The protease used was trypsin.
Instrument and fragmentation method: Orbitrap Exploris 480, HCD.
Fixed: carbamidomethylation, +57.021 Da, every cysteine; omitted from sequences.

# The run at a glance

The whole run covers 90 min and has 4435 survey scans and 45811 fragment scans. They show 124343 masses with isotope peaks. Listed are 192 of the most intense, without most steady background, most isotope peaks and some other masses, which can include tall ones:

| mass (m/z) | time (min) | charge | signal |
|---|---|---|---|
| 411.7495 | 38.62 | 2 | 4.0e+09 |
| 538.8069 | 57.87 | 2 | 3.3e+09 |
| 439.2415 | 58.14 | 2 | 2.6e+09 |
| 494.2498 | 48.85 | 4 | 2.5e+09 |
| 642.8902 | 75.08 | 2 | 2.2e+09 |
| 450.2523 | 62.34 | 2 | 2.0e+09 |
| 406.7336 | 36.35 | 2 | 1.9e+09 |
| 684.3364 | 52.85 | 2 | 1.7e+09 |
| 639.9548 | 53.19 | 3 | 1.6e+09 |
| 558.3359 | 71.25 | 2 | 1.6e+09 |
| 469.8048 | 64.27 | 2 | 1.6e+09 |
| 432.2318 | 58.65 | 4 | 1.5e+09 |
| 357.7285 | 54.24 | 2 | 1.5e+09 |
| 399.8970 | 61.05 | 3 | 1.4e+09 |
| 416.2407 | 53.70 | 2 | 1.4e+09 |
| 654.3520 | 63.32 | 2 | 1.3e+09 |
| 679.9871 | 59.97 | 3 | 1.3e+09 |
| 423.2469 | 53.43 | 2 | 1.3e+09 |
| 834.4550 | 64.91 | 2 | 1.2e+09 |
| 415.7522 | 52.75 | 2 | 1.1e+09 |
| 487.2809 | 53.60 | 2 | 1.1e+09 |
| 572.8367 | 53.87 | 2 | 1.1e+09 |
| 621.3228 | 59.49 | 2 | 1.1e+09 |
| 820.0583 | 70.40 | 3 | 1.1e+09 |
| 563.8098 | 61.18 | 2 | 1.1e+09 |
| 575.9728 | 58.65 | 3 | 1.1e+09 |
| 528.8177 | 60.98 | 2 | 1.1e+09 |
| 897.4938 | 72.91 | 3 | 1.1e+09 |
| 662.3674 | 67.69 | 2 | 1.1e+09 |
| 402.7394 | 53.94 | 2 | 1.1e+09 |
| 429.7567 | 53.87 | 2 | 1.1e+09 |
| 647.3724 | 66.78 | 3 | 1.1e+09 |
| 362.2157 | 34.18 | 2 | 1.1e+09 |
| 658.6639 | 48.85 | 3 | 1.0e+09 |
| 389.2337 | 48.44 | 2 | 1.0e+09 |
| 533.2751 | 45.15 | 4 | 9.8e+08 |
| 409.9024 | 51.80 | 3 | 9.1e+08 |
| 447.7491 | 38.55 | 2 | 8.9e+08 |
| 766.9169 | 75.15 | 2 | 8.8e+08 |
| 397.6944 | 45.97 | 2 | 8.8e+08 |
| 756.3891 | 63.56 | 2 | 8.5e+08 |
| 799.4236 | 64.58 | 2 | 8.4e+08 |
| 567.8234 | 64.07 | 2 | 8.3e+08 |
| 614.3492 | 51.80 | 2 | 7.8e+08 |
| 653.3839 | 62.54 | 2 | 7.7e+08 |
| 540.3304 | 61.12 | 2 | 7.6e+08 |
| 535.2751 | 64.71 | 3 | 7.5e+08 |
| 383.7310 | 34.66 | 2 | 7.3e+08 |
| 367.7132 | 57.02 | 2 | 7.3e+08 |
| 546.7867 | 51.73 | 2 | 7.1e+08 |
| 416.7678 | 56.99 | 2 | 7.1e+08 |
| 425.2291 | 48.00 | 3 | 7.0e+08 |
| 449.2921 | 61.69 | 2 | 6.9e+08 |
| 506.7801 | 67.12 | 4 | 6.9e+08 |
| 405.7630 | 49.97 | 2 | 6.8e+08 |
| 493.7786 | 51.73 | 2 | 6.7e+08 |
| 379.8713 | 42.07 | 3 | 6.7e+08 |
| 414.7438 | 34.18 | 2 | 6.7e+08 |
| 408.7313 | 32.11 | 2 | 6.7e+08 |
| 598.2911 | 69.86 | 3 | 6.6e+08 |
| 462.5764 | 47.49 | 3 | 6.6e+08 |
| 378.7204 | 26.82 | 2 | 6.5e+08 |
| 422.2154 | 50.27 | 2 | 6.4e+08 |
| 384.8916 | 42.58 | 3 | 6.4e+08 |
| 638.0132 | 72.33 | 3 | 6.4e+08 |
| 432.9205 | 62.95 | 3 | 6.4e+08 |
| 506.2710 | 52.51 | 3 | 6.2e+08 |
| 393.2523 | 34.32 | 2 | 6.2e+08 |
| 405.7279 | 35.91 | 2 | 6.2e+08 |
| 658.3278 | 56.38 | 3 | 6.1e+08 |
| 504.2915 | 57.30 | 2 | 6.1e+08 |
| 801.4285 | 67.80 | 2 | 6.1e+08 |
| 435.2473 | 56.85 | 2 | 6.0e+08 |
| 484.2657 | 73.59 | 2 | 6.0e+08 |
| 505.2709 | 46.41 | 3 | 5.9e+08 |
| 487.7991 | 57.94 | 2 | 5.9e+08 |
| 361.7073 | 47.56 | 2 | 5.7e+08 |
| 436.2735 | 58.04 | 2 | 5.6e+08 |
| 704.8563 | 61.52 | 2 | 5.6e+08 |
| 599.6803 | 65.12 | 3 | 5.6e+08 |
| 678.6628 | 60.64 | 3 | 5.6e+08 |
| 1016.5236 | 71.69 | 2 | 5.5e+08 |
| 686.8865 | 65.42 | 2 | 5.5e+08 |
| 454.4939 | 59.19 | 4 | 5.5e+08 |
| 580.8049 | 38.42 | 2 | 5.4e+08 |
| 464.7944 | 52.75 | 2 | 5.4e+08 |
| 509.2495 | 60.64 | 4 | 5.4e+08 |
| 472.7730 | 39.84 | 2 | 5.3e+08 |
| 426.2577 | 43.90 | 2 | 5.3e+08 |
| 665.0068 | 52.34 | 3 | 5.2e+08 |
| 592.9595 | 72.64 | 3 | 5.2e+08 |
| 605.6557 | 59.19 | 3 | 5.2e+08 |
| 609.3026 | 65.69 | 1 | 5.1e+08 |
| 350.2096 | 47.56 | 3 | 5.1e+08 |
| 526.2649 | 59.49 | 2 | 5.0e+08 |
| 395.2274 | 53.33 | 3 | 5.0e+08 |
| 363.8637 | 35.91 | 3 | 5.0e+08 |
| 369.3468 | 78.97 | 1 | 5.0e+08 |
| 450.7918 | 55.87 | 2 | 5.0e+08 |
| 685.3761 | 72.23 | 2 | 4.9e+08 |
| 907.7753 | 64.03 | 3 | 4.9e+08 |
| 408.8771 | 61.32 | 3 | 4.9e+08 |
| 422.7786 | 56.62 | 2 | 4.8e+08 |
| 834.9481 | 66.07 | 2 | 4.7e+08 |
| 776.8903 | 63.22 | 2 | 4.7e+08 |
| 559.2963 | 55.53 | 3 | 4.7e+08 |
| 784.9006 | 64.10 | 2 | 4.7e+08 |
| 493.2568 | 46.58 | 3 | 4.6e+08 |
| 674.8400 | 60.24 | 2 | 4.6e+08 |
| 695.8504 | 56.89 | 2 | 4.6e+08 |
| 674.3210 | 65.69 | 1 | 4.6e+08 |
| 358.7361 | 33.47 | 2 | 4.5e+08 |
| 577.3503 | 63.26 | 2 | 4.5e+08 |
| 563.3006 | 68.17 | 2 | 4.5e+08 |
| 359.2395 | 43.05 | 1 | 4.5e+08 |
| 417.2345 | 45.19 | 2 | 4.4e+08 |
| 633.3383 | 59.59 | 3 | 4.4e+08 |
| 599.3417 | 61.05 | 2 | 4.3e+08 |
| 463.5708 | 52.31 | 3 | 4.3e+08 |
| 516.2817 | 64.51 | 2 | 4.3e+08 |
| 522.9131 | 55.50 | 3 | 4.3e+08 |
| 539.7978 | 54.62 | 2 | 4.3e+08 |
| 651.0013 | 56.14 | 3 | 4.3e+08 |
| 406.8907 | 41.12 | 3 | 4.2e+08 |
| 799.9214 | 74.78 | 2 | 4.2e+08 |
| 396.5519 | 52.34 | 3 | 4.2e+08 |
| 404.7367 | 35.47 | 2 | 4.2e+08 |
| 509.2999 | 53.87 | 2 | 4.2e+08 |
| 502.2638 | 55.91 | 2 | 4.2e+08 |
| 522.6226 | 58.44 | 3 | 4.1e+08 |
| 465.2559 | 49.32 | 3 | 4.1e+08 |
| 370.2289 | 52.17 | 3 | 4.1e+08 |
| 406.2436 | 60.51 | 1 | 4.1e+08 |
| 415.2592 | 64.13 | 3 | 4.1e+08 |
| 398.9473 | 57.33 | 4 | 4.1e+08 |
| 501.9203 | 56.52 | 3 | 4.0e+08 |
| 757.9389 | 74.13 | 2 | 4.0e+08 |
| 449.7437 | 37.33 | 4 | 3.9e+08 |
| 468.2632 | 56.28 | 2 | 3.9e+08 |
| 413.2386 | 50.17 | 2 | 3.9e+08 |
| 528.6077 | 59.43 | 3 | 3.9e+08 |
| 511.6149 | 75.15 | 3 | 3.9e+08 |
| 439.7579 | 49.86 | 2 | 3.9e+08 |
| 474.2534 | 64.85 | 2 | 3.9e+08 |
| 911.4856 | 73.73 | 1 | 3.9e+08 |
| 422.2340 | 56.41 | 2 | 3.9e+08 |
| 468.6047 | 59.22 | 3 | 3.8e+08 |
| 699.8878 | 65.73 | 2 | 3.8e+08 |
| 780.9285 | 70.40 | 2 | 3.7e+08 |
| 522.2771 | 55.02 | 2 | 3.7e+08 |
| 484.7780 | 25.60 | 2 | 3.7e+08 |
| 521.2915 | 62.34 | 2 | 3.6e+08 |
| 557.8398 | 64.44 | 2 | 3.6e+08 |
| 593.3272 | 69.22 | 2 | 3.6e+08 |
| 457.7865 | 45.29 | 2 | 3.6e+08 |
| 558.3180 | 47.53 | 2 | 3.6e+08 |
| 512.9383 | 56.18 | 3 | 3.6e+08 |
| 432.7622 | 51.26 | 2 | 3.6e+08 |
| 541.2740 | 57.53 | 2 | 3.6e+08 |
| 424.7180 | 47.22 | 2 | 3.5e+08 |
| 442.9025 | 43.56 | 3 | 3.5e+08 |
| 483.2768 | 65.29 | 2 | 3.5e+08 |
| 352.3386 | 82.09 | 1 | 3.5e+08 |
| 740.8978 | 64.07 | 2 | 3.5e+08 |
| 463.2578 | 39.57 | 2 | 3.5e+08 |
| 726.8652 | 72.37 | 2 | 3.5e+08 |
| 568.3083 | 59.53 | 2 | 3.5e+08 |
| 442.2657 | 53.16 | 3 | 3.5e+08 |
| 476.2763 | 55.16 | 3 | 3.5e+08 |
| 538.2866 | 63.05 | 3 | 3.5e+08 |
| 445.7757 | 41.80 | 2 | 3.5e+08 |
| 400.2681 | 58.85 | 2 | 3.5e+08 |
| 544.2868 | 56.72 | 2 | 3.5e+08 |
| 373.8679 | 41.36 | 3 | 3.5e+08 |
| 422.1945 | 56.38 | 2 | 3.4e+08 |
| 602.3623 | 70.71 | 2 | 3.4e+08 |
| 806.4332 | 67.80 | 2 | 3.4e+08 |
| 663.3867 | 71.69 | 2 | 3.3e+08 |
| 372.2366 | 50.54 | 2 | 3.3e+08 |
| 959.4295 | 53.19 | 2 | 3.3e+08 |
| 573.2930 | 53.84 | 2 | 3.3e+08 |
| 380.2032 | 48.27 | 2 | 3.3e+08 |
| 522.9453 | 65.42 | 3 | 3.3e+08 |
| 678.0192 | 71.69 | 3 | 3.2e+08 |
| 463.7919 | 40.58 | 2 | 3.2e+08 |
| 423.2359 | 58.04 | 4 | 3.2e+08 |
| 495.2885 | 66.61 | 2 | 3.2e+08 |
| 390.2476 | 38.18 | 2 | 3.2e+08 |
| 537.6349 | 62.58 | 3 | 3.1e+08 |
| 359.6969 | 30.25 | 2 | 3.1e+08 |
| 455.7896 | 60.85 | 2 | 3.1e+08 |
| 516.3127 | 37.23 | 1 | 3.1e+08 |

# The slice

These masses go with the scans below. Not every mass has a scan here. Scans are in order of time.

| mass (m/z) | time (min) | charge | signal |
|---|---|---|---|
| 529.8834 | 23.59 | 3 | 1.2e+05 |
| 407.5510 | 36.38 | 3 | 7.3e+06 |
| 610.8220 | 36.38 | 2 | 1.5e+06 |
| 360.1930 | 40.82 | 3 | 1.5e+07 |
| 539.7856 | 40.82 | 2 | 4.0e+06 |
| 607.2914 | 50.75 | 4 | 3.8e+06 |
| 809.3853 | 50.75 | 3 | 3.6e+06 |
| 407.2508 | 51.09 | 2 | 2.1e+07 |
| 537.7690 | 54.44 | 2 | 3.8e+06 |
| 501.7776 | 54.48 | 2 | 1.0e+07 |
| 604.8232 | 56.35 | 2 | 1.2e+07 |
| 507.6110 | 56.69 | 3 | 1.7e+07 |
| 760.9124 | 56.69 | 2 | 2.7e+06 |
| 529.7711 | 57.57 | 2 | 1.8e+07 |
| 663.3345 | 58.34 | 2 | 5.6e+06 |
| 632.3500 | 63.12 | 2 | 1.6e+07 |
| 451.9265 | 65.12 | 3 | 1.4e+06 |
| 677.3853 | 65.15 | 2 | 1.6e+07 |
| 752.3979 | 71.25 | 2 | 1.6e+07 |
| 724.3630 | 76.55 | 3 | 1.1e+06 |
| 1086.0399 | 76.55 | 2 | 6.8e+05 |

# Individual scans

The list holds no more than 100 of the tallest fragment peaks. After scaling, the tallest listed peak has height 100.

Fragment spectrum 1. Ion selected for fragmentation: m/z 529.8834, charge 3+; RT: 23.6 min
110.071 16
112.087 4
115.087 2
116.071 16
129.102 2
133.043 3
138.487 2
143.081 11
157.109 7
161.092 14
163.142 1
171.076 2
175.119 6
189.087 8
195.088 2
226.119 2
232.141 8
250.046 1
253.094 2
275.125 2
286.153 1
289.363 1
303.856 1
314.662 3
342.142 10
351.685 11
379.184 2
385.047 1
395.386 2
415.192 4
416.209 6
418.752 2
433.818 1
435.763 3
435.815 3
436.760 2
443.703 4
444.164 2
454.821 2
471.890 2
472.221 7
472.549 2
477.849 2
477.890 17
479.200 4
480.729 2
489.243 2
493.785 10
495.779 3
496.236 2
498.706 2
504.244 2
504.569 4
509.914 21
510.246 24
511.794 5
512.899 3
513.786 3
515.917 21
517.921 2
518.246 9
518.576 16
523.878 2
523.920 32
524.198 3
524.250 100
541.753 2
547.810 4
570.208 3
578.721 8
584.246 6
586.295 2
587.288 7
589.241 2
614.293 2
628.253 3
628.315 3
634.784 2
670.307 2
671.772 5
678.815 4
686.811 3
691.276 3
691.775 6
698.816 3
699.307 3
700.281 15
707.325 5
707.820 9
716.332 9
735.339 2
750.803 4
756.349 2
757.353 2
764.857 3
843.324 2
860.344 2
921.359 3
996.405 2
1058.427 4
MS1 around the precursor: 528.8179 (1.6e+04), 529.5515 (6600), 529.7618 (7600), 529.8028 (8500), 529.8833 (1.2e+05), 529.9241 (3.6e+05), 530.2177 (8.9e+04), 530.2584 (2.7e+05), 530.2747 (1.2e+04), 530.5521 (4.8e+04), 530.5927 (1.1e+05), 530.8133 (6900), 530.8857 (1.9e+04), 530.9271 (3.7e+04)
Peptide candidates:
- STGSVCHDHQHHGE | 0.99
Fragment matches: 110.07 is imm H; 133.04 is imm C(cam); 161.09 is a2; 171.08 is b2-H2O; 189.09 is b2; 342.14 is y3; 479.20 is y4; 498.71 is y8^2; 523.88 is parent-H2O^3; 570.21 is y9-NH3^2; 578.72 is y9^2; 628.25 is y10^2; 671.77 is y11^2; 691.28 is y12-H2O^2; 691.78 is y12-NH3^2; 700.28 is y12^2; 750.80 is y13^2; 996.41 is y8

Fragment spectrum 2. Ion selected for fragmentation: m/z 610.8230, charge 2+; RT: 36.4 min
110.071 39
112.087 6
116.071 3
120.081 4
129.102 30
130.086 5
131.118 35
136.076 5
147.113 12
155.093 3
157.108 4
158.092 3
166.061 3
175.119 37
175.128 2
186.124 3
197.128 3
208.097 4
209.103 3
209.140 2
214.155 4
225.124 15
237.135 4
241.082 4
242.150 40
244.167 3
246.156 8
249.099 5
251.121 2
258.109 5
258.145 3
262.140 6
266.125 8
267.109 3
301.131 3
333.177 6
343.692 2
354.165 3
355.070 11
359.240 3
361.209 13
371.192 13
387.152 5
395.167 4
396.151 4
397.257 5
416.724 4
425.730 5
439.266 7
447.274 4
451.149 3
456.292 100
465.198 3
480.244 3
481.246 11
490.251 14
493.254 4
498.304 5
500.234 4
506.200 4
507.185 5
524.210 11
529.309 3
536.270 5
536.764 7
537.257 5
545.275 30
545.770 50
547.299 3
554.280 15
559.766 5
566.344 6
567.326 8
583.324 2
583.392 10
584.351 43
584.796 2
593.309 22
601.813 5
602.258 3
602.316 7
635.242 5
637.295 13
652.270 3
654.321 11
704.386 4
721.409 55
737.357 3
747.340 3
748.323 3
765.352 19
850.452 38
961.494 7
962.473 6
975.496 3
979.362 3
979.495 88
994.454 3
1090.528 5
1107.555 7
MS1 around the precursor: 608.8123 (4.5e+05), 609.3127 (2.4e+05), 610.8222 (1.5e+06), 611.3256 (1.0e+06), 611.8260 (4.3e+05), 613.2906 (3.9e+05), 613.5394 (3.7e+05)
Peptide candidates:
- LQEEHQPLAR | 0.99
Fragment matches: 110.07 is imm H; 112.09 is imm R-NH3; 157.11 is y1-H2O; 158.09 is y1-NH3; 175.12 is y1; 214.16 is a2; 225.12 is b2-NH3; 242.15 is b2; 246.16 is y2; 249.10 is EH-H2O internal; 258.11 is QE internal; 266.13 is HQ internal; 267.11 is EH internal; 354.17 is b3-NH3; 359.24 is y3; 361.21 is y6^2; 371.19 is b3; 387.15 is QEE internal; 395.17 is EHQ internal; 396.15 is EEH internal; 416.72 is y7-H2O^2; 425.73 is y7^2; 439.27 is y4-NH3; 456.29 is y4; 481.25 is y8-H2O^2; 490.25 is y8^2; 500.23 is b4; 524.21 is QEEH internal; 545.28 is y9-H2O^2; 545.77 is y9-NH3^2; 554.28 is y9^2; 567.33 is y5-NH3; 584.35 is y5; 601.81 is parent-H2O^2; 602.32 is parent-H2O^2 13C; 637.30 is b5; 704.39 is y6-NH3; 721.41 is y6; 737.36 is a6; 747.34 is b6-H2O; 748.32 is b6-NH3; 765.35 is b6; 850.45 is y7; 962.47 is y8-NH3; 975.50 is b8; 979.50 is y8; 1090.53 is y9-NH3; 1107.56 is y9

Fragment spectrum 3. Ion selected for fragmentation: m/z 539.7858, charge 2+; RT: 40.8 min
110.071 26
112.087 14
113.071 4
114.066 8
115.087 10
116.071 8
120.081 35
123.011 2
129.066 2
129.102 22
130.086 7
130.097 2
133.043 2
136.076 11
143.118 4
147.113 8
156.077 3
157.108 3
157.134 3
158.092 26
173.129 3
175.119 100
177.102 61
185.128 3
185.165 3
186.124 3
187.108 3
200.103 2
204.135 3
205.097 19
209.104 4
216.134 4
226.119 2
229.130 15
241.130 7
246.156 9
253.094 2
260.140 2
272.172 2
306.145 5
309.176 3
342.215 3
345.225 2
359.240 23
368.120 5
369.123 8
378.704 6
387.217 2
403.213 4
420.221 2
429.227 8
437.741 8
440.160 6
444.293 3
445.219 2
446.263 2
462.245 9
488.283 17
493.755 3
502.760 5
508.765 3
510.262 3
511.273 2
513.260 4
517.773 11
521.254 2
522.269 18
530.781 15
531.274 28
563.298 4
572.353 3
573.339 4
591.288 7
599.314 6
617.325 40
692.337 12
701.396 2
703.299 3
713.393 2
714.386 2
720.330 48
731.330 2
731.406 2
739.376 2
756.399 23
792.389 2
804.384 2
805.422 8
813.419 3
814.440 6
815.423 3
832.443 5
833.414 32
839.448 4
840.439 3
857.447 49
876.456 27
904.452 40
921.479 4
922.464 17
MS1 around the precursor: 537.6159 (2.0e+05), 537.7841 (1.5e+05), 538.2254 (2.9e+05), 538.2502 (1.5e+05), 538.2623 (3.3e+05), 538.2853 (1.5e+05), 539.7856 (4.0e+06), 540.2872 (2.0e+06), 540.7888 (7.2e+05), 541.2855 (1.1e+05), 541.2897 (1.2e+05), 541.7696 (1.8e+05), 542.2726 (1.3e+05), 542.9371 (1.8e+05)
Peptide candidates:
- GFTREELAR | 0.99
Fragment matches: 112.09 is imm R-NH3; 120.08 is imm F; 157.11 is y1-H2O; 157.13 is LA-CO internal; 158.09 is y1-NH3; 175.12 is y1; 177.10 is a2; 185.13 is LA internal; 205.10 is b2; 229.13 is y2-NH3; 246.16 is y2; 306.15 is b3; 342.22 is y3-NH3; 359.24 is y3; 378.70 is y6-NH3^2; 387.22 is y6^2; 429.23 is y7-NH3^2; 437.74 is y7^2; 445.22 is b4-NH3; 462.25 is b4; 488.28 is y4; 502.76 is y8-NH3^2; 511.27 is y8^2; 530.78 is parent-H2O^2; 531.27 is parent-NH3^2; 563.30 is a5; 591.29 is b5; 599.31 is y5-H2O; 617.33 is y5; 692.34 is a6; 703.30 is b6-NH3; 720.33 is b6; 756.40 is y6-NH3; 805.42 is a7; 833.41 is b7; 857.45 is y7-NH3; 876.46 is a8; 904.45 is b8
Looks chimeric with: AM[+15.9949]HEAASEAQEVVAR (3+, m/z 538.92): 345.23 is y3; 444.29 is y4; 573.34 is y5; 701.40 is y6

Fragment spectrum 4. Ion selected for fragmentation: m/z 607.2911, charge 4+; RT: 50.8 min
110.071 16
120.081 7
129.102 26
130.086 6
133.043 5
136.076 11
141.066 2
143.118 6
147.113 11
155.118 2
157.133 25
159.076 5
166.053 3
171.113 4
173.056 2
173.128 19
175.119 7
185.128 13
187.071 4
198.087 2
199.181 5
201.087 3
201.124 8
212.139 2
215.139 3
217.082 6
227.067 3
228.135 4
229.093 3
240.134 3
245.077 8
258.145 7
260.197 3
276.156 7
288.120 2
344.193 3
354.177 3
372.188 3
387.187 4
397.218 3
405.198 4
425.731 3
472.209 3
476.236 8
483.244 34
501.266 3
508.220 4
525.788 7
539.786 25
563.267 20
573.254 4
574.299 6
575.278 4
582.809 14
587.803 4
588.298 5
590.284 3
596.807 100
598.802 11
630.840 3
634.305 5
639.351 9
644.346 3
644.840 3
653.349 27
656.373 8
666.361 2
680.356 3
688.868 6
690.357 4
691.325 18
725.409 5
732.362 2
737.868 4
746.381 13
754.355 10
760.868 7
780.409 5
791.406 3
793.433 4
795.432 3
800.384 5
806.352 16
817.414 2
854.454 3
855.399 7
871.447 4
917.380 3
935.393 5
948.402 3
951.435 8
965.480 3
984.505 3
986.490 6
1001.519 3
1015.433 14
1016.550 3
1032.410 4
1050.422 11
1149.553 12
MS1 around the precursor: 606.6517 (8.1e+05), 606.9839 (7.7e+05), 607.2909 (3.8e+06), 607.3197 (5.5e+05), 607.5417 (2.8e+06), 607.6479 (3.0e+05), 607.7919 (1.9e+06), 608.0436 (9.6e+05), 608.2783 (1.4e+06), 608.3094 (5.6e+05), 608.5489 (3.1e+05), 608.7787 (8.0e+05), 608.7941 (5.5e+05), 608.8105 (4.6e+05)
Peptide candidates:
- RLLSADHGDLNLADEDGASAEEK | 0.99
Fragment matches: 110.07 is imm H; 129.10 is y1-H2O; 130.09 is y1-NH3; 141.07 is SA-H2O internal; 147.11 is y1; 157.13 is LA-CO internal; 159.08 is SA internal; 173.06 is GD internal; 173.13 is LS-CO internal; 185.13 is LA internal; 187.07 is AD internal; 201.09 is AE internal; 201.12 is LS internal; 217.08 is DE-CO internal; 227.07 is DE-H2O internal; 228.14 is LN internal; 245.08 is DE internal; 258.15 is y2-H2O; 276.16 is y2; 288.12 is SAE internal; 387.19 is y3-H2O; 397.22 is b7^2; 405.20 is y3; 425.73 is b8^2; 476.24 is y4; 483.24 is b9^2; 539.79 is b10^2; 563.27 is y5; 587.80 is b11-H2O^2; 588.30 is b11-NH3^2; 596.81 is b11^2; 634.31 is y6; 639.35 is b6-NH3; 644.35 is b12-H2O^2; 644.84 is b12-NH3^2; 653.35 is b12^2; 656.37 is b6; 680.36 is b13-NH3^2; 688.87 is b13^2; 691.33 is y7; 737.87 is b14-NH3^2; 746.38 is b14^2; 793.43 is b7; 806.35 is y8; 917.38 is y9-H2O; 935.39 is y9; 965.48 is b9; 1032.41 is y10-H2O; 1050.42 is y10

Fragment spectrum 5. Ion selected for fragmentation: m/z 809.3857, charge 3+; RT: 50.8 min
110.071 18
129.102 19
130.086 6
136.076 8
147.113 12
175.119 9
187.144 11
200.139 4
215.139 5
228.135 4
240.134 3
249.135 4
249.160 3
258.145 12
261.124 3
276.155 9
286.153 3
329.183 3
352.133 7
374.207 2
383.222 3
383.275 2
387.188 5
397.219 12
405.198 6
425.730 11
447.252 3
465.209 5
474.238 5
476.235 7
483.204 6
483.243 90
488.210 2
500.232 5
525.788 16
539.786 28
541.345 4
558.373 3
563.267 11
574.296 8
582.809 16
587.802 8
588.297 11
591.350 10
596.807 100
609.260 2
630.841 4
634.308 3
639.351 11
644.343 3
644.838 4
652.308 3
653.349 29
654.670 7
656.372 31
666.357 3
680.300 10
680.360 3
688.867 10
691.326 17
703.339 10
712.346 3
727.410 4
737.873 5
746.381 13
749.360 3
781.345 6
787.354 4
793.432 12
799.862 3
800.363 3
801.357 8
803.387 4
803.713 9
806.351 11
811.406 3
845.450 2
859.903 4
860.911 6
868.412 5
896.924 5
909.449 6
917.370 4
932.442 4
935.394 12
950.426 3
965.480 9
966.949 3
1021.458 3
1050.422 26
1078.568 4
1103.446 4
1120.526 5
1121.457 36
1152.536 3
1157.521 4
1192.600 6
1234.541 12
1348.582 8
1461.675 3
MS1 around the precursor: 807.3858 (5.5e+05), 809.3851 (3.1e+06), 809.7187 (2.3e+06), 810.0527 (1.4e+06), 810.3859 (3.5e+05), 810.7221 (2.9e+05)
Same neutral mass as scan 4, in a different charge state and at about the same time. Shared peaks include that scan's y3, y4, y5, y6, y7, y8, y9 and y10.
Peptide candidates:
- RLLSADHGDLNLADEDGASAEEK | 0.99
Fragment matches: 110.07 is imm H; 129.10 is y1-H2O; 130.09 is y1-NH3; 147.11 is y1; 200.14 is LN-CO internal; 228.14 is LN internal; 258.15 is y2-H2O; 276.16 is y2; 383.28 is b3; 387.19 is y3-H2O; 397.22 is b7^2; 405.20 is y3; 425.73 is b8^2; 474.24 is b9-H2O^2; 476.24 is y4; 483.24 is b9^2; 539.79 is b10^2; 541.35 is b5; 563.27 is y5; 587.80 is b11-H2O^2; 588.30 is b11-NH3^2; 596.81 is b11^2; 609.26 is y12-NH3^2; 634.31 is y6; 639.35 is b6-NH3; 644.34 is b12-H2O^2; 644.84 is b12-NH3^2; 653.35 is b12^2; 656.37 is b6; 680.36 is b13-NH3^2; 688.87 is b13^2; 691.33 is y7; 737.87 is b14-NH3^2; 746.38 is b14^2; 793.43 is b7; 803.39 is parent-H2O^3; 803.71 is parent-NH3^3; 806.35 is y8; 859.90 is b16-NH3^2; 868.41 is b16^2; 896.92 is b17^2; 932.44 is b18^2; 935.39 is y9; 965.48 is b9; 966.95 is b19-H2O^2; 1050.42 is y10; 1078.57 is b10; 1103.45 is y11-H2O; 1121.46 is y11; 1192.60 is b11; 1234.54 is y12; 1348.58 is y13; 1461.68 is y14

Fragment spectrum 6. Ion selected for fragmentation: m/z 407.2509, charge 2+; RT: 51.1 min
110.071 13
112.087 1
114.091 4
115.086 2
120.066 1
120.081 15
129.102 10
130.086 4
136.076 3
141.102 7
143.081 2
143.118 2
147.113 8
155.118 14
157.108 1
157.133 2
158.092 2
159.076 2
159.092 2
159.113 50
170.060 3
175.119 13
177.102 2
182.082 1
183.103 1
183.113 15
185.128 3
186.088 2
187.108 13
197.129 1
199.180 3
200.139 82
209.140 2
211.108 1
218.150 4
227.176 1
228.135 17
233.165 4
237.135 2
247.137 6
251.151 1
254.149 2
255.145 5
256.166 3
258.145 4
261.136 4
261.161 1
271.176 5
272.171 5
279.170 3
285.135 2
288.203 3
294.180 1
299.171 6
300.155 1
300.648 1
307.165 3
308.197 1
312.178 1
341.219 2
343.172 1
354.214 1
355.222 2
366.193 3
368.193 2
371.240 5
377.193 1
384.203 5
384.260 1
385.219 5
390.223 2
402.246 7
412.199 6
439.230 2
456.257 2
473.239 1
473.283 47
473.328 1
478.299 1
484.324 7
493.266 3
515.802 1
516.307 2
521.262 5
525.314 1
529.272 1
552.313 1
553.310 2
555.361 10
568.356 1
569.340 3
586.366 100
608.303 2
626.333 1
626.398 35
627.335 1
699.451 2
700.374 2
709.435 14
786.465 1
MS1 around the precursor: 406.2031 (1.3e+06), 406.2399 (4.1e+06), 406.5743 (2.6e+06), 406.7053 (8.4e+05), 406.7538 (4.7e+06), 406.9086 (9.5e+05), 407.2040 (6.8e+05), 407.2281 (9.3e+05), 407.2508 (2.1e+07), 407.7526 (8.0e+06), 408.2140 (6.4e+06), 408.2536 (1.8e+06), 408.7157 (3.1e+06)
Peptide candidates:
- NIIANIR | 0.95
Fragment matches: 112.09 is imm R-NH3; 157.11 is y1-H2O; 157.13 is IA-CO internal; 158.09 is y1-NH3; 175.12 is y1; 185.13 is IA internal; 186.09 is AN internal; 199.18 is II-CO internal; 200.14 is a2; 211.11 is b2-NH3; 227.18 is II internal; 228.14 is b2; 271.18 is y2-NH3; 288.20 is y2; 299.17 is IAN internal; 341.22 is b3; 385.22 is y3-NH3; 402.25 is y3; 456.26 is y4-NH3; 473.28 is y4; 569.34 is y5-NH3; 586.37 is y5; 699.45 is y6

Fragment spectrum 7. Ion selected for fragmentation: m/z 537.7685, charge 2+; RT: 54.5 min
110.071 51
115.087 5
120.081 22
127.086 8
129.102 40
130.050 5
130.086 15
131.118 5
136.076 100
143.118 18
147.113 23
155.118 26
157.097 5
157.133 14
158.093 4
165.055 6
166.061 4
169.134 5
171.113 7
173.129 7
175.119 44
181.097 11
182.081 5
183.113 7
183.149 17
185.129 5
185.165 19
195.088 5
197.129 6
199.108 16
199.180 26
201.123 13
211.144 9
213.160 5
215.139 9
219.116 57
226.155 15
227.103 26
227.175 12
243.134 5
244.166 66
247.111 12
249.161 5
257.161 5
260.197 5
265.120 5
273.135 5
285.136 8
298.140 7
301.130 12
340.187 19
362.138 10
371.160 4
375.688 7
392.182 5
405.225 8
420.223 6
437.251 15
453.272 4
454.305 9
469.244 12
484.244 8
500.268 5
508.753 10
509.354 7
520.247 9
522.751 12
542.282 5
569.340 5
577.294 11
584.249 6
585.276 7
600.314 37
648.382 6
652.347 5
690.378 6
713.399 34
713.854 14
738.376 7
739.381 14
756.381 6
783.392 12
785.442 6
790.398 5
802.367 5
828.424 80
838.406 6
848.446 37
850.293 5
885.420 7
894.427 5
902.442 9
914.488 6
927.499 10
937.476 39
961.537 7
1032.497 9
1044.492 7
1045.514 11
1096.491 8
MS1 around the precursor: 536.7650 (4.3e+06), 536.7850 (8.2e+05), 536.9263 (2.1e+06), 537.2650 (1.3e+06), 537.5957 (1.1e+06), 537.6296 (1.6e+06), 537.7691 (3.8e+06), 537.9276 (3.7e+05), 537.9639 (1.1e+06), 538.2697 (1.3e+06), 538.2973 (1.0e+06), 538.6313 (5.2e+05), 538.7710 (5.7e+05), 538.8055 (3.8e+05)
Peptide candidates:
- M[+15.9949]VDIYYVR | 0.99
Fragment matches: 136.08 is imm Y; 158.09 is y1-NH3; 175.12 is y1; 183.11 is b2-CH4SO; 219.12 is a2; 247.11 is b2; 257.16 is y2-NH3; 298.14 is b3-CH4SO; 362.14 is b3; 392.18 is DIY internal; 420.22 is y3-NH3; 437.25 is y3; 600.31 is y4; 713.40 is y5; 828.42 is y6; 927.50 is y7

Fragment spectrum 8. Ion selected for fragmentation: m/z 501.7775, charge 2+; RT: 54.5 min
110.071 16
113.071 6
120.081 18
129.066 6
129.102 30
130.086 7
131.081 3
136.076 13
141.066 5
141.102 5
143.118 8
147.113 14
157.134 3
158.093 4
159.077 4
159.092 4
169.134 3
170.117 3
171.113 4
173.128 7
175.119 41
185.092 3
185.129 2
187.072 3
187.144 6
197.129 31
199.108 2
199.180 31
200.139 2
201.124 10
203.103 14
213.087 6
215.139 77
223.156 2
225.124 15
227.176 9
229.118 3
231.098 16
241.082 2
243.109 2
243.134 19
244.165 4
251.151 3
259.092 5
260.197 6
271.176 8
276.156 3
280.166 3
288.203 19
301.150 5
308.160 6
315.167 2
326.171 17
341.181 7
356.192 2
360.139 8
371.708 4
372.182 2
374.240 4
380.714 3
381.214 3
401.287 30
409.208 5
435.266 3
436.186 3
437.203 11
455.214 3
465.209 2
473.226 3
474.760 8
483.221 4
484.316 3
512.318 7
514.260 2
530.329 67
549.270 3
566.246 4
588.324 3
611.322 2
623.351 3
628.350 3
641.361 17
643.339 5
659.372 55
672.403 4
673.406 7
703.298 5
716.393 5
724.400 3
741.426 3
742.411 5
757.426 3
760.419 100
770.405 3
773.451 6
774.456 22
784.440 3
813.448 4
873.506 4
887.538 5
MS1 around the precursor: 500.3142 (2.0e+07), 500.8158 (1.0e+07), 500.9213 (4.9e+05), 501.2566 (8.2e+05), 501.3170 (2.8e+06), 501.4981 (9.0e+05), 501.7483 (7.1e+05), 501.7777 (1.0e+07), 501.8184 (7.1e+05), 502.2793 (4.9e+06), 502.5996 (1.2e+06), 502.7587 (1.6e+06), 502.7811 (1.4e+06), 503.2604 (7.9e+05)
Peptide candidates:
- EITELELR | 0.70
Fragment matches: 158.09 is y1-NH3; 175.12 is y1; 203.10 is TE-CO internal; 213.09 is TE-H2O internal; 215.14 is a2; 225.12 is b2-H2O; 231.10 is TE internal; 243.13 is b2; 271.18 is y2-NH3; 288.20 is y2; 326.17 is b3-H2O; 371.71 is y6-H2O^2; 380.71 is y6^2; 455.21 is b4-H2O; 473.23 is b4; 512.32 is y4-H2O; 530.33 is y4; 641.36 is y5-H2O; 659.37 is y5; 742.41 is y6-H2O; 760.42 is y6; 873.51 is y7

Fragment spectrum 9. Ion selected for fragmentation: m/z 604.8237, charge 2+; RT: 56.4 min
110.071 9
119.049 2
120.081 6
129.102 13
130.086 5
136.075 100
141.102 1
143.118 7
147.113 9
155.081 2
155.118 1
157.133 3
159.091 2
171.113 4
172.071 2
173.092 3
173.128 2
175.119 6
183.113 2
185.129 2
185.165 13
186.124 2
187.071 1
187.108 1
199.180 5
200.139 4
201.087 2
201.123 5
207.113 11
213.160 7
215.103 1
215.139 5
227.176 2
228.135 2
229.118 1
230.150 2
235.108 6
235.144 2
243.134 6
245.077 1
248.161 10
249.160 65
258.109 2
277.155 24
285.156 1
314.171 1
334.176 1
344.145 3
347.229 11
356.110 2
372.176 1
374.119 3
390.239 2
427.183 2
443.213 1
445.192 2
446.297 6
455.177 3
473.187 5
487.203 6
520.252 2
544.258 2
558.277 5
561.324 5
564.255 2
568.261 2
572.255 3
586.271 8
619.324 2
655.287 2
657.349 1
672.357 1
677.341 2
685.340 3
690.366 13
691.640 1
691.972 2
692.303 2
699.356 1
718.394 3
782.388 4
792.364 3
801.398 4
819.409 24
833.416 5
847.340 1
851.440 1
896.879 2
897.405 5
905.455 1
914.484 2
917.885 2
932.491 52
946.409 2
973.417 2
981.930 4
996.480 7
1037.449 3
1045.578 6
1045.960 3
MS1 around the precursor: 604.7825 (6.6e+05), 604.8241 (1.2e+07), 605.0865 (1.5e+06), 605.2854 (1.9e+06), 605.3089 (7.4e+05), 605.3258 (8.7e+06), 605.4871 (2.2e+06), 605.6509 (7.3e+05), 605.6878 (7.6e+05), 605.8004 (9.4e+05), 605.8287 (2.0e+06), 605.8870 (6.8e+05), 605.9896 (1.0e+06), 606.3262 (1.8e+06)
Peptide candidates:
- YLLEEDVVTK | 0.99
Fragment matches: 129.10 is y1-H2O; 130.09 is y1-NH3; 136.08 is imm Y; 147.11 is y1; 173.13 is VT-CO internal; 183.11 is VT-H2O internal; 187.11 is DV-CO internal; 199.18 is LL-CO internal; 201.12 is VT internal; 215.10 is DV internal; 215.14 is LE-CO internal; 227.18 is LL internal; 230.15 is y2-H2O; 243.13 is LE internal; 245.08 is ED internal; 248.16 is y2; 249.16 is a2; 277.16 is b2; 314.17 is DVV internal; 344.15 is EDV internal; 347.23 is y3; 356.11 is EED-H2O internal; 372.18 is LEE internal; 374.12 is EED internal; 390.24 is b3; 443.21 is EDVV internal; 446.30 is y4; 473.19 is EEDV internal; 487.20 is LEED internal; 561.32 is y5; 672.36 is y6-H2O; 690.37 is y6; 801.40 is y7-H2O; 819.41 is y7; 914.48 is y8-H2O; 932.49 is y8; 1045.58 is y9

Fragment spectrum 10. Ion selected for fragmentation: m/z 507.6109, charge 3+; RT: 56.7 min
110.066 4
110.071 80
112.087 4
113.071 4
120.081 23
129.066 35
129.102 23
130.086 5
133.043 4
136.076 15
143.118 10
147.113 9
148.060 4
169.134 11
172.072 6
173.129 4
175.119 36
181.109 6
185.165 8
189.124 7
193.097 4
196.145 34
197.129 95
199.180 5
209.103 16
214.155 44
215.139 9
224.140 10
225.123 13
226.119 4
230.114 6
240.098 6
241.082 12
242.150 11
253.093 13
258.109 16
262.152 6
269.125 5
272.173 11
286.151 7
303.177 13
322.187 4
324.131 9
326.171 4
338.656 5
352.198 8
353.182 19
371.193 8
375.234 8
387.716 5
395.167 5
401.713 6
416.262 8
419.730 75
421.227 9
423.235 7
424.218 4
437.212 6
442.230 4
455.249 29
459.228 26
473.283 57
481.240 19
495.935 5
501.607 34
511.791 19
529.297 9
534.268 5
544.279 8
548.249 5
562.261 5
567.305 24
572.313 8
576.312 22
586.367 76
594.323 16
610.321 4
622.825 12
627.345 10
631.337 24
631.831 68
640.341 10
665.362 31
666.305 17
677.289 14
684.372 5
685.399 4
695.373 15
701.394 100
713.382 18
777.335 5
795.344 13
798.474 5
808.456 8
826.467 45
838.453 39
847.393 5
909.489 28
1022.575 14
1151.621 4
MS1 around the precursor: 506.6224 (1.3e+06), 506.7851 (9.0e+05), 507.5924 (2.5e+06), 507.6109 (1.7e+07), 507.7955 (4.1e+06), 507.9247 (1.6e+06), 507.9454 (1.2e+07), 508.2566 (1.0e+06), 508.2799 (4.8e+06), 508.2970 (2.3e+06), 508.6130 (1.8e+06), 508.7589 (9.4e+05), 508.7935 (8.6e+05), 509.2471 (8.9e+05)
Peptide candidates:
- QIQELAHDLGIQR | 0.99
Fragment matches: 110.07 is imm H; 112.09 is imm R-NH3; 175.12 is y1; 181.11 is AH-CO internal; 209.10 is AH internal; 214.16 is a2; 224.14 is b2-H2O; 225.12 is b2-NH3; 230.11 is QE-CO internal; 240.10 is QE-H2O internal; 242.15 is b2; 253.09 is HD internal; 258.11 is QE internal; 286.15 is y2-NH3; 303.18 is y2; 322.19 is LAH internal; 324.13 is AHD internal; 352.20 is b3-H2O; 353.18 is b3-NH3; 371.19 is IQE internal; 401.71 is b7-H2O^2; 416.26 is y3; 419.73 is y7^2; 437.21 is LAHD internal; 442.23 is QELA internal; 455.25 is y8^2; 459.23 is b8-H2O^2; 473.28 is y4; 481.24 is b4-H2O; 501.61 is parent-H2O^3; 511.79 is y9^2; 544.28 is b10-H2O^2; 567.31 is y10-H2O^2; 576.31 is y10^2; 586.37 is y5; 594.32 is b5-H2O; 631.34 is y11-H2O^2; 631.83 is y11-NH3^2; 640.34 is y11^2; 665.36 is b6-H2O; 684.37 is y6-NH3; 701.39 is y6; 838.45 is y7; 909.49 is y8; 1022.58 is y9; 1151.62 is y10
Looks chimeric with: KVDINGVECMISR (3+, m/z 507.59): 262.15 is y2; 375.23 is y3; 627.35 is b6; 666.31 is y5; 795.34 is y6

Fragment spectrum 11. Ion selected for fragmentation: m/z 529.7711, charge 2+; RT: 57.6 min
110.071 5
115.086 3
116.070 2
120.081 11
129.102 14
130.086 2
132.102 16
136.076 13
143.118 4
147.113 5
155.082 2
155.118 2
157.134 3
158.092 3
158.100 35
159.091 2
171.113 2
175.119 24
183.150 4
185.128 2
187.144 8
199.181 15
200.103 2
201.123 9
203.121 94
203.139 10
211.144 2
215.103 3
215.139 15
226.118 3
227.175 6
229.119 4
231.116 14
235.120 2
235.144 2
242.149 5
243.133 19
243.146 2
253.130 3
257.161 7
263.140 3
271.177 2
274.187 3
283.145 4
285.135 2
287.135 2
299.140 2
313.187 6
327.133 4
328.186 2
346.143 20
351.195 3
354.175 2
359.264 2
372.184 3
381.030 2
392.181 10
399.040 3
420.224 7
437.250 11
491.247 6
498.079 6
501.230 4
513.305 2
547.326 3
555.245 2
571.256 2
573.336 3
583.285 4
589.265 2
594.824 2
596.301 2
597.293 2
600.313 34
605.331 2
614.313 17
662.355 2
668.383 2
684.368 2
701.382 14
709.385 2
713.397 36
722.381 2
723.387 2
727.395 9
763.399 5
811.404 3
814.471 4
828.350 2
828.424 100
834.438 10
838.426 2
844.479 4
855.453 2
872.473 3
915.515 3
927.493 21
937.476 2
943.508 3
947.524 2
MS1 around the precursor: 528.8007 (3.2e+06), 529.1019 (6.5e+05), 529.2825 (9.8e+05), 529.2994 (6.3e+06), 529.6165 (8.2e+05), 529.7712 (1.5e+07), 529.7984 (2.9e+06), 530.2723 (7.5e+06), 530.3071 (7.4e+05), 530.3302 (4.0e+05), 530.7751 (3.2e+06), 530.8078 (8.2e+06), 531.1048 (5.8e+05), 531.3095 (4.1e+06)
Compared with scan 7, this peptide measures about 15.99 Da lighter. Shared peaks include that scan's y1, y3, y4, y5, y6 and y7. Shifted by that mass: scan 7's b2 to 231.12, b3 to 346.14.
Peptide candidates:
- MVDIYYVR | 0.99
Fragment matches: 136.08 is imm Y; 158.09 is y1-NH3; 175.12 is y1; 201.12 is DI-CO internal; 203.12 is a2; 215.10 is VD internal; 229.12 is DI internal; 231.12 is b2; 235.14 is YV-CO internal; 257.16 is y2-NH3; 263.14 is YV internal; 274.19 is y2; 299.14 is YY-CO internal; 327.13 is YY internal; 328.19 is VDI internal; 346.14 is b3; 392.18 is DIY internal; 420.22 is y3-NH3; 437.25 is y3; 491.25 is VDIY internal; 555.25 is DIYY internal; 583.29 is y4-NH3; 600.31 is y4; 713.40 is y5; 811.40 is y6-NH3; 828.42 is y6; 927.49 is y7

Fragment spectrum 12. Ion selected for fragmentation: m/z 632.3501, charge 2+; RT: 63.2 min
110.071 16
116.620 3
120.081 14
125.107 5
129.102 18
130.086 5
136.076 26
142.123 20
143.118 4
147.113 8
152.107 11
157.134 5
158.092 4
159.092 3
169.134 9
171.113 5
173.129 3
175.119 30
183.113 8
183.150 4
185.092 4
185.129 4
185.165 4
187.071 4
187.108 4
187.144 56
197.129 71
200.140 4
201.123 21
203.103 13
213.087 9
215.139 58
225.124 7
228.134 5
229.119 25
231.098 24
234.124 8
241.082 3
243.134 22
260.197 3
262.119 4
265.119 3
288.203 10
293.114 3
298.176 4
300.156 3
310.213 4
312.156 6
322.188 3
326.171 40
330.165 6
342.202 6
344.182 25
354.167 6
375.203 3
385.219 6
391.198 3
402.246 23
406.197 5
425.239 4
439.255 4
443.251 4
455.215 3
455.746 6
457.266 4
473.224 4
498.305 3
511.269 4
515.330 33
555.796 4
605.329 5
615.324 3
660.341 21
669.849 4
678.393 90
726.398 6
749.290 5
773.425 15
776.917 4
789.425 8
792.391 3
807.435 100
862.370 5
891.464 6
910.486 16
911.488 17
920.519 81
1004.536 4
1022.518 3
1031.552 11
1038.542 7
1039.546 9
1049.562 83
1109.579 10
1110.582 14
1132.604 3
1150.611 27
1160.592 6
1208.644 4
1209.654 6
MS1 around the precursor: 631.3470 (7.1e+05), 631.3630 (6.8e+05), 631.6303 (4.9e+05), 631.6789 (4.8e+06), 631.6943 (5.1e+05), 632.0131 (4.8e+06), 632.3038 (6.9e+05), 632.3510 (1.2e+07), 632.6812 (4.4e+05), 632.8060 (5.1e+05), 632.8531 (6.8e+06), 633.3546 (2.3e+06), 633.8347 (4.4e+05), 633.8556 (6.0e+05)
Peptide candidates:
- LTELEYLNLR | 0.99
Fragment matches: 136.08 is imm Y; 158.09 is y1-NH3; 175.12 is y1; 187.14 is a2; 197.13 is b2-H2O; 200.14 is LN-CO internal; 203.10 is TE-CO internal; 213.09 is TE-H2O internal; 215.14 is b2; 225.12 is EL-H2O internal; 228.13 is LN internal; 231.10 is TE internal; 243.13 is EL internal; 265.12 is EY-CO internal; 288.20 is y2; 293.11 is EY internal; 326.17 is b3-H2O; 344.18 is b3; 385.22 is y3-NH3; 391.20 is YLN internal; 402.25 is y3; 406.20 is LEY internal; 439.26 is b4-H2O; 457.27 is b4; 473.22 is TELE internal; 498.31 is y4-NH3; 515.33 is y4; 678.39 is y5; 789.43 is y6-H2O; 807.44 is y6; 920.52 is y7; 1031.55 is y8-H2O; 1049.56 is y8; 1132.60 is y9-H2O; 1150.61 is y9
Looks chimeric with: IDLTLEVAQHLGNNTVR (3+, m/z 631.68): 229.12 is b2; 342.20 is b3; 443.25 is b4; 660.34 is y6; 773.43 is y7; 910.49 is y8; 1038.54 is y9; 1109.58 is y10; 1208.64 is y11

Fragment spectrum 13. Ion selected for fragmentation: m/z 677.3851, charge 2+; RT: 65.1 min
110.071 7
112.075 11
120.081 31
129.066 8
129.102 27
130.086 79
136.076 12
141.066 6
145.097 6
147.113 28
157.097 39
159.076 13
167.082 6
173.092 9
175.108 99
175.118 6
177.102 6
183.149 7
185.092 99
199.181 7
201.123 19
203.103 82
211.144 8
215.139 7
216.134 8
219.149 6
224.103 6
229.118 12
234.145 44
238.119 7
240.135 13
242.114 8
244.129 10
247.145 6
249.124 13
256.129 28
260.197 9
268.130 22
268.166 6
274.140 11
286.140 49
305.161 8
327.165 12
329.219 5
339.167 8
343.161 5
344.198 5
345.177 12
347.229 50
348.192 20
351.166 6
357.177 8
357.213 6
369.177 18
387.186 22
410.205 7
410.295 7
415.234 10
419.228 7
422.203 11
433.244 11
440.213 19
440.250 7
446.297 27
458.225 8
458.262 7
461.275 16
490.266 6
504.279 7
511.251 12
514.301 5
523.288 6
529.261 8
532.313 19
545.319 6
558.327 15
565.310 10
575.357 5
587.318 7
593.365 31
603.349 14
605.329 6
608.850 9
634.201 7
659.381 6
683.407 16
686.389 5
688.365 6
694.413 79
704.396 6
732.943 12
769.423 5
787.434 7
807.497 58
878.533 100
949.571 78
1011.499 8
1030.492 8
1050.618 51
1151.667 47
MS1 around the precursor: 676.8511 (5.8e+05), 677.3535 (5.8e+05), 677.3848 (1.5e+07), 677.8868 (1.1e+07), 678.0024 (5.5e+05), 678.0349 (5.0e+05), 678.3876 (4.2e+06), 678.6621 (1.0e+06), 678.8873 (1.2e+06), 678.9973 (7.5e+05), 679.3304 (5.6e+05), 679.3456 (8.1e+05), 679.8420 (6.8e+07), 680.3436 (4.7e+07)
Peptide candidates:
- TTTTAAITFVLSK | 0.99
Fragment matches: 120.08 is imm F; 129.10 is y1-H2O; 130.09 is y1-NH3; 145.10 is TA-CO internal; 147.11 is y1; 173.09 is TA internal; 175.11 is a2; 185.09 is b2-H2O; 201.12 is LS internal; 203.10 is b2; 215.14 is IT internal; 216.13 is y2-H2O; 219.15 is FV-CO internal; 234.15 is y2; 244.13 is TAA internal; 247.15 is FV internal; 249.12 is TF internal; 256.13 is TTA-H2O internal; 274.14 is TTA internal; 286.14 is b3-H2O; 329.22 is y3-H2O; 345.18 is TTAA internal; 347.23 is y3; 348.19 is TFV internal; 357.21 is TAAI internal; 387.19 is b4-H2O; 433.24 is AITF internal; 446.30 is y4; 458.23 is b5-H2O; 461.28 is ITFV internal; 529.26 is b6-H2O; 575.36 is y5-H2O; 593.37 is y5; 694.41 is y6; 807.50 is y7; 878.53 is y8; 949.57 is y9; 1050.62 is y10; 1151.67 is y11

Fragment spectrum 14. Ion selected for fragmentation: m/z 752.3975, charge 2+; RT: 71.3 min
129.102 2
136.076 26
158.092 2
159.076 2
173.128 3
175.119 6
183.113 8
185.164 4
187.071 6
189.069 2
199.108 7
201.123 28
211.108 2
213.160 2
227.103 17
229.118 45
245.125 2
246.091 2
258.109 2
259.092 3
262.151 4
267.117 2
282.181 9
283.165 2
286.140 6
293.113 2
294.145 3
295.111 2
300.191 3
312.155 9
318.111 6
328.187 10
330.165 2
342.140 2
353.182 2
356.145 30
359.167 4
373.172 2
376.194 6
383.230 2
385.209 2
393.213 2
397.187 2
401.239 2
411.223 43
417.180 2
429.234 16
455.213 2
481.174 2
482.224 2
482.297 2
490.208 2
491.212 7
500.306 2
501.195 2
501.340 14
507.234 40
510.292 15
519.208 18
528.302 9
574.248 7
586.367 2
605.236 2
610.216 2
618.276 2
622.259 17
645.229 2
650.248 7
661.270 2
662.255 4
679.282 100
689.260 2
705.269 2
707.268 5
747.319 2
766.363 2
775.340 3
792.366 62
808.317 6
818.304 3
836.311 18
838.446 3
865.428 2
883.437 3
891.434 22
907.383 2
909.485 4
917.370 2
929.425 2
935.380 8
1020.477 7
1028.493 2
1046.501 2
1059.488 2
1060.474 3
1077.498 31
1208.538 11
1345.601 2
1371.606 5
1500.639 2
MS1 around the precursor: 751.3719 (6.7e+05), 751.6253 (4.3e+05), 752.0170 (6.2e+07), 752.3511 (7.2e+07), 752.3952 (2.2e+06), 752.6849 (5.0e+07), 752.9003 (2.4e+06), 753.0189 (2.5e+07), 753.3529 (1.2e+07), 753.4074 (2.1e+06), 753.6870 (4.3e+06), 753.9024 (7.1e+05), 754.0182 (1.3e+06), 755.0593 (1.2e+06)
Compared with scan 10, the neutral mass is about 17.03 Da lighter. Shared peaks include scan 10's y1, y5, y7 and y8.
Peptide candidates:
- [-17.0265]-QIQELAHDLGIQR | 0.85
Fragment matches: 158.09 is y1-NH3; 175.12 is y1; 353.18 is b3; 482.22 is b4; 586.37 is y5; 838.45 is y7; 909.49 is y8
Looks chimeric with: VEVTVPEEYMGEVIGDMNSR (3+, m/z 752.02): 229.12 is b2; 262.15 is y2; 328.19 is b3; 376.19 is y3; 429.23 is b4; 507.23 is y4; 528.30 is b5; 622.26 is y5; 679.28 is y6; 792.37 is y7; 883.44 is b8; 891.43 is y8; 1020.48 is y9; 1046.50 is b9; 1077.50 is y10; 1208.54 is y11; 1371.61 is y12; 1500.64 is y13

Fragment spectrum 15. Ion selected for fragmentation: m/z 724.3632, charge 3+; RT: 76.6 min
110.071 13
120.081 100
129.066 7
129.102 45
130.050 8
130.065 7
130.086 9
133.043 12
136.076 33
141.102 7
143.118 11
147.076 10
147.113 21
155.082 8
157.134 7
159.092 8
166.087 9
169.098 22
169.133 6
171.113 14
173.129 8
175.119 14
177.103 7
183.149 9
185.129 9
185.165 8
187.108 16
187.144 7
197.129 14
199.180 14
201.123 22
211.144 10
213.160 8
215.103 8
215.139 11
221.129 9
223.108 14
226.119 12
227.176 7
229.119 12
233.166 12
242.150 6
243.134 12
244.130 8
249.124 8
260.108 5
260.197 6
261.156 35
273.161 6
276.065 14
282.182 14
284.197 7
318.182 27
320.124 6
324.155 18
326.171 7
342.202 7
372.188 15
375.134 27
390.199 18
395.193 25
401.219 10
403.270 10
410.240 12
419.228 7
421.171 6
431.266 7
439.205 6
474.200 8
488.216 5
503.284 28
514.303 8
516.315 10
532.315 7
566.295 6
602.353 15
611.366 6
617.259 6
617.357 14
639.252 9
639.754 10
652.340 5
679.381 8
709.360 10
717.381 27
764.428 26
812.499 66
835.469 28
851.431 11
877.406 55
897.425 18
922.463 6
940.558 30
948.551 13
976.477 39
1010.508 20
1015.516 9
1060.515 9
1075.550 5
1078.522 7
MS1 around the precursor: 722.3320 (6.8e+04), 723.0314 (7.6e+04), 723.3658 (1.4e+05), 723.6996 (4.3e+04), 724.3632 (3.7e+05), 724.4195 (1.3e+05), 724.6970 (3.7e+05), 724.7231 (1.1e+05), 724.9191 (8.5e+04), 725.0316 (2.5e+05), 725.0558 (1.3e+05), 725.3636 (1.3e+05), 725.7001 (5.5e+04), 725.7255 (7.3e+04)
Peptide candidates:
- IGFITFGDASSVVCDVLENK | 0.99
Fragment matches: 120.08 is imm F; 129.10 is y1-H2O; 130.09 is y1-NH3; 133.04 is imm C(cam); 143.12 is a2; 147.11 is y1; 171.11 is b2; 244.13 is y2-NH3; 261.16 is y2; 318.18 is b3; 320.12 is FGD internal; 342.20 is VLE internal; 372.19 is y3-H2O; 375.13 is VCD internal; 390.20 is y3; 403.27 is a4; 419.23 is GFIT internal; 421.17 is TFGD internal; 431.27 is b4; 439.21 is y7^2; 474.20 is VVCD internal; 488.22 is CDVL internal; 503.28 is y4; 514.30 is b5-H2O; 532.32 is b5; 602.35 is y5; 679.38 is b6; 717.38 is y6; 851.43 is b8; 877.41 is y7; 922.46 is b9; 976.48 is y8; 1075.55 is y9; 1078.52 is b11-H2O

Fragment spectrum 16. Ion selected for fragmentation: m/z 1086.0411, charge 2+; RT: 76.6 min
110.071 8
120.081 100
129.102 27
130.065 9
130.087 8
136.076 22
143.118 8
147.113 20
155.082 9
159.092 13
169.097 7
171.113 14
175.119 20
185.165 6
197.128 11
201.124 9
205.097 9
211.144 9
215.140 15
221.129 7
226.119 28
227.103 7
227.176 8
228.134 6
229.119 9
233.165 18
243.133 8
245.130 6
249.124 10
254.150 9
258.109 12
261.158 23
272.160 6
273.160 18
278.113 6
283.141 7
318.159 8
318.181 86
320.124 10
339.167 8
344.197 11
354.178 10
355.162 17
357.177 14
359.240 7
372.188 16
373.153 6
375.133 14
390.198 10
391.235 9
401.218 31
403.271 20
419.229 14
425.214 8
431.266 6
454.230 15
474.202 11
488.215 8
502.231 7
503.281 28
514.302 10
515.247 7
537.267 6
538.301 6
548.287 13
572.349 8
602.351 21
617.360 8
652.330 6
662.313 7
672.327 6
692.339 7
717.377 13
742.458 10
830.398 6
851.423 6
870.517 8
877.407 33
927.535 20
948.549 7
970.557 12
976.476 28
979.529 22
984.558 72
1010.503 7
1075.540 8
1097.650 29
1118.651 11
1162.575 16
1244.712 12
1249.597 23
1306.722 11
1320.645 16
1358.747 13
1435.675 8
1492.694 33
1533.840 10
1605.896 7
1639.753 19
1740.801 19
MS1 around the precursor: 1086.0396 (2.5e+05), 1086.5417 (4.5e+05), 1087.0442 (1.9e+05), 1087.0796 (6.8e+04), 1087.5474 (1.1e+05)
The same neutral mass as scan 15, in a different charge state and at about the same time. Shared peaks include that scan's y2, y3, y4, y5, y6, y7, y8 and y9.
Peptide candidates:
- IGFITFGDASSVVCDVLENK | 0.99
Fragment matches: 120.08 is imm F; 129.10 is y1-H2O; 130.09 is y1-NH3; 143.12 is a2; 147.11 is y1; 171.11 is b2; 261.16 is y2; 318.18 is b3; 320.12 is FGD internal; 339.17 is LEN-H2O internal; 357.18 is LEN internal; 372.19 is y3-H2O; 375.13 is VCD internal; 390.20 is y3; 403.27 is a4; 419.23 is GFIT internal; 431.27 is b4; 474.20 is VVCD internal; 488.22 is CDVL internal; 503.28 is y4; 514.30 is b5-H2O; 602.35 is y5; 717.38 is y6; 851.42 is b8; 877.41 is y7; 976.48 is y8; 1075.54 is y9; 1162.58 is y10; 1249.60 is y11; 1320.65 is y12; 1435.68 is y13; 1492.69 is y14; 1639.75 is y15; 1740.80 is y16

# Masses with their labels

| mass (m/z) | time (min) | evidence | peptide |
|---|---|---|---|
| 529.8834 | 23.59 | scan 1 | STGSVCHDHQHHGE |
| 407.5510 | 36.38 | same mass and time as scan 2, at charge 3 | LQEEHQPLAR |
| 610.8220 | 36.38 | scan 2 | LQEEHQPLAR |
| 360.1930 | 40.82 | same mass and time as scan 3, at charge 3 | GFTREELAR |
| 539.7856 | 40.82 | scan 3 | GFTREELAR |
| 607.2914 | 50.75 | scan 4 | RLLSADHGDLNLADEDGASAEEK |
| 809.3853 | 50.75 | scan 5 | RLLSADHGDLNLADEDGASAEEK |
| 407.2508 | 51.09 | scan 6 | NIIANIR |
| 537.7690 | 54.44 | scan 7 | M[+15.9949]VDIYYVR |
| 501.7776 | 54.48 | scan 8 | EITELELR (uncertain) |
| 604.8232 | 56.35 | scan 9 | YLLEEDVVTK |
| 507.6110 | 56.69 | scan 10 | QIQELAHDLGIQR |
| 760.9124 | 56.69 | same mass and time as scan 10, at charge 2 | QIQELAHDLGIQR |
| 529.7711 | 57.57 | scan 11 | MVDIYYVR |
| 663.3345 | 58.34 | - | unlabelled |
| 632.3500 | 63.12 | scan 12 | LTELEYLNLR |
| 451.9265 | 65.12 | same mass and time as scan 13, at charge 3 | TTTTAAITFVLSK |
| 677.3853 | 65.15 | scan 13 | TTTTAAITFVLSK |
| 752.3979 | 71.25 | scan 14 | [-17.0265]-QIQELAHDLGIQR |
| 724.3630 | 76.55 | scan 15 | IGFITFGDASSVVCDVLENK |
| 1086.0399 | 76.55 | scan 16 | IGFITFGDASSVVCDVLENK |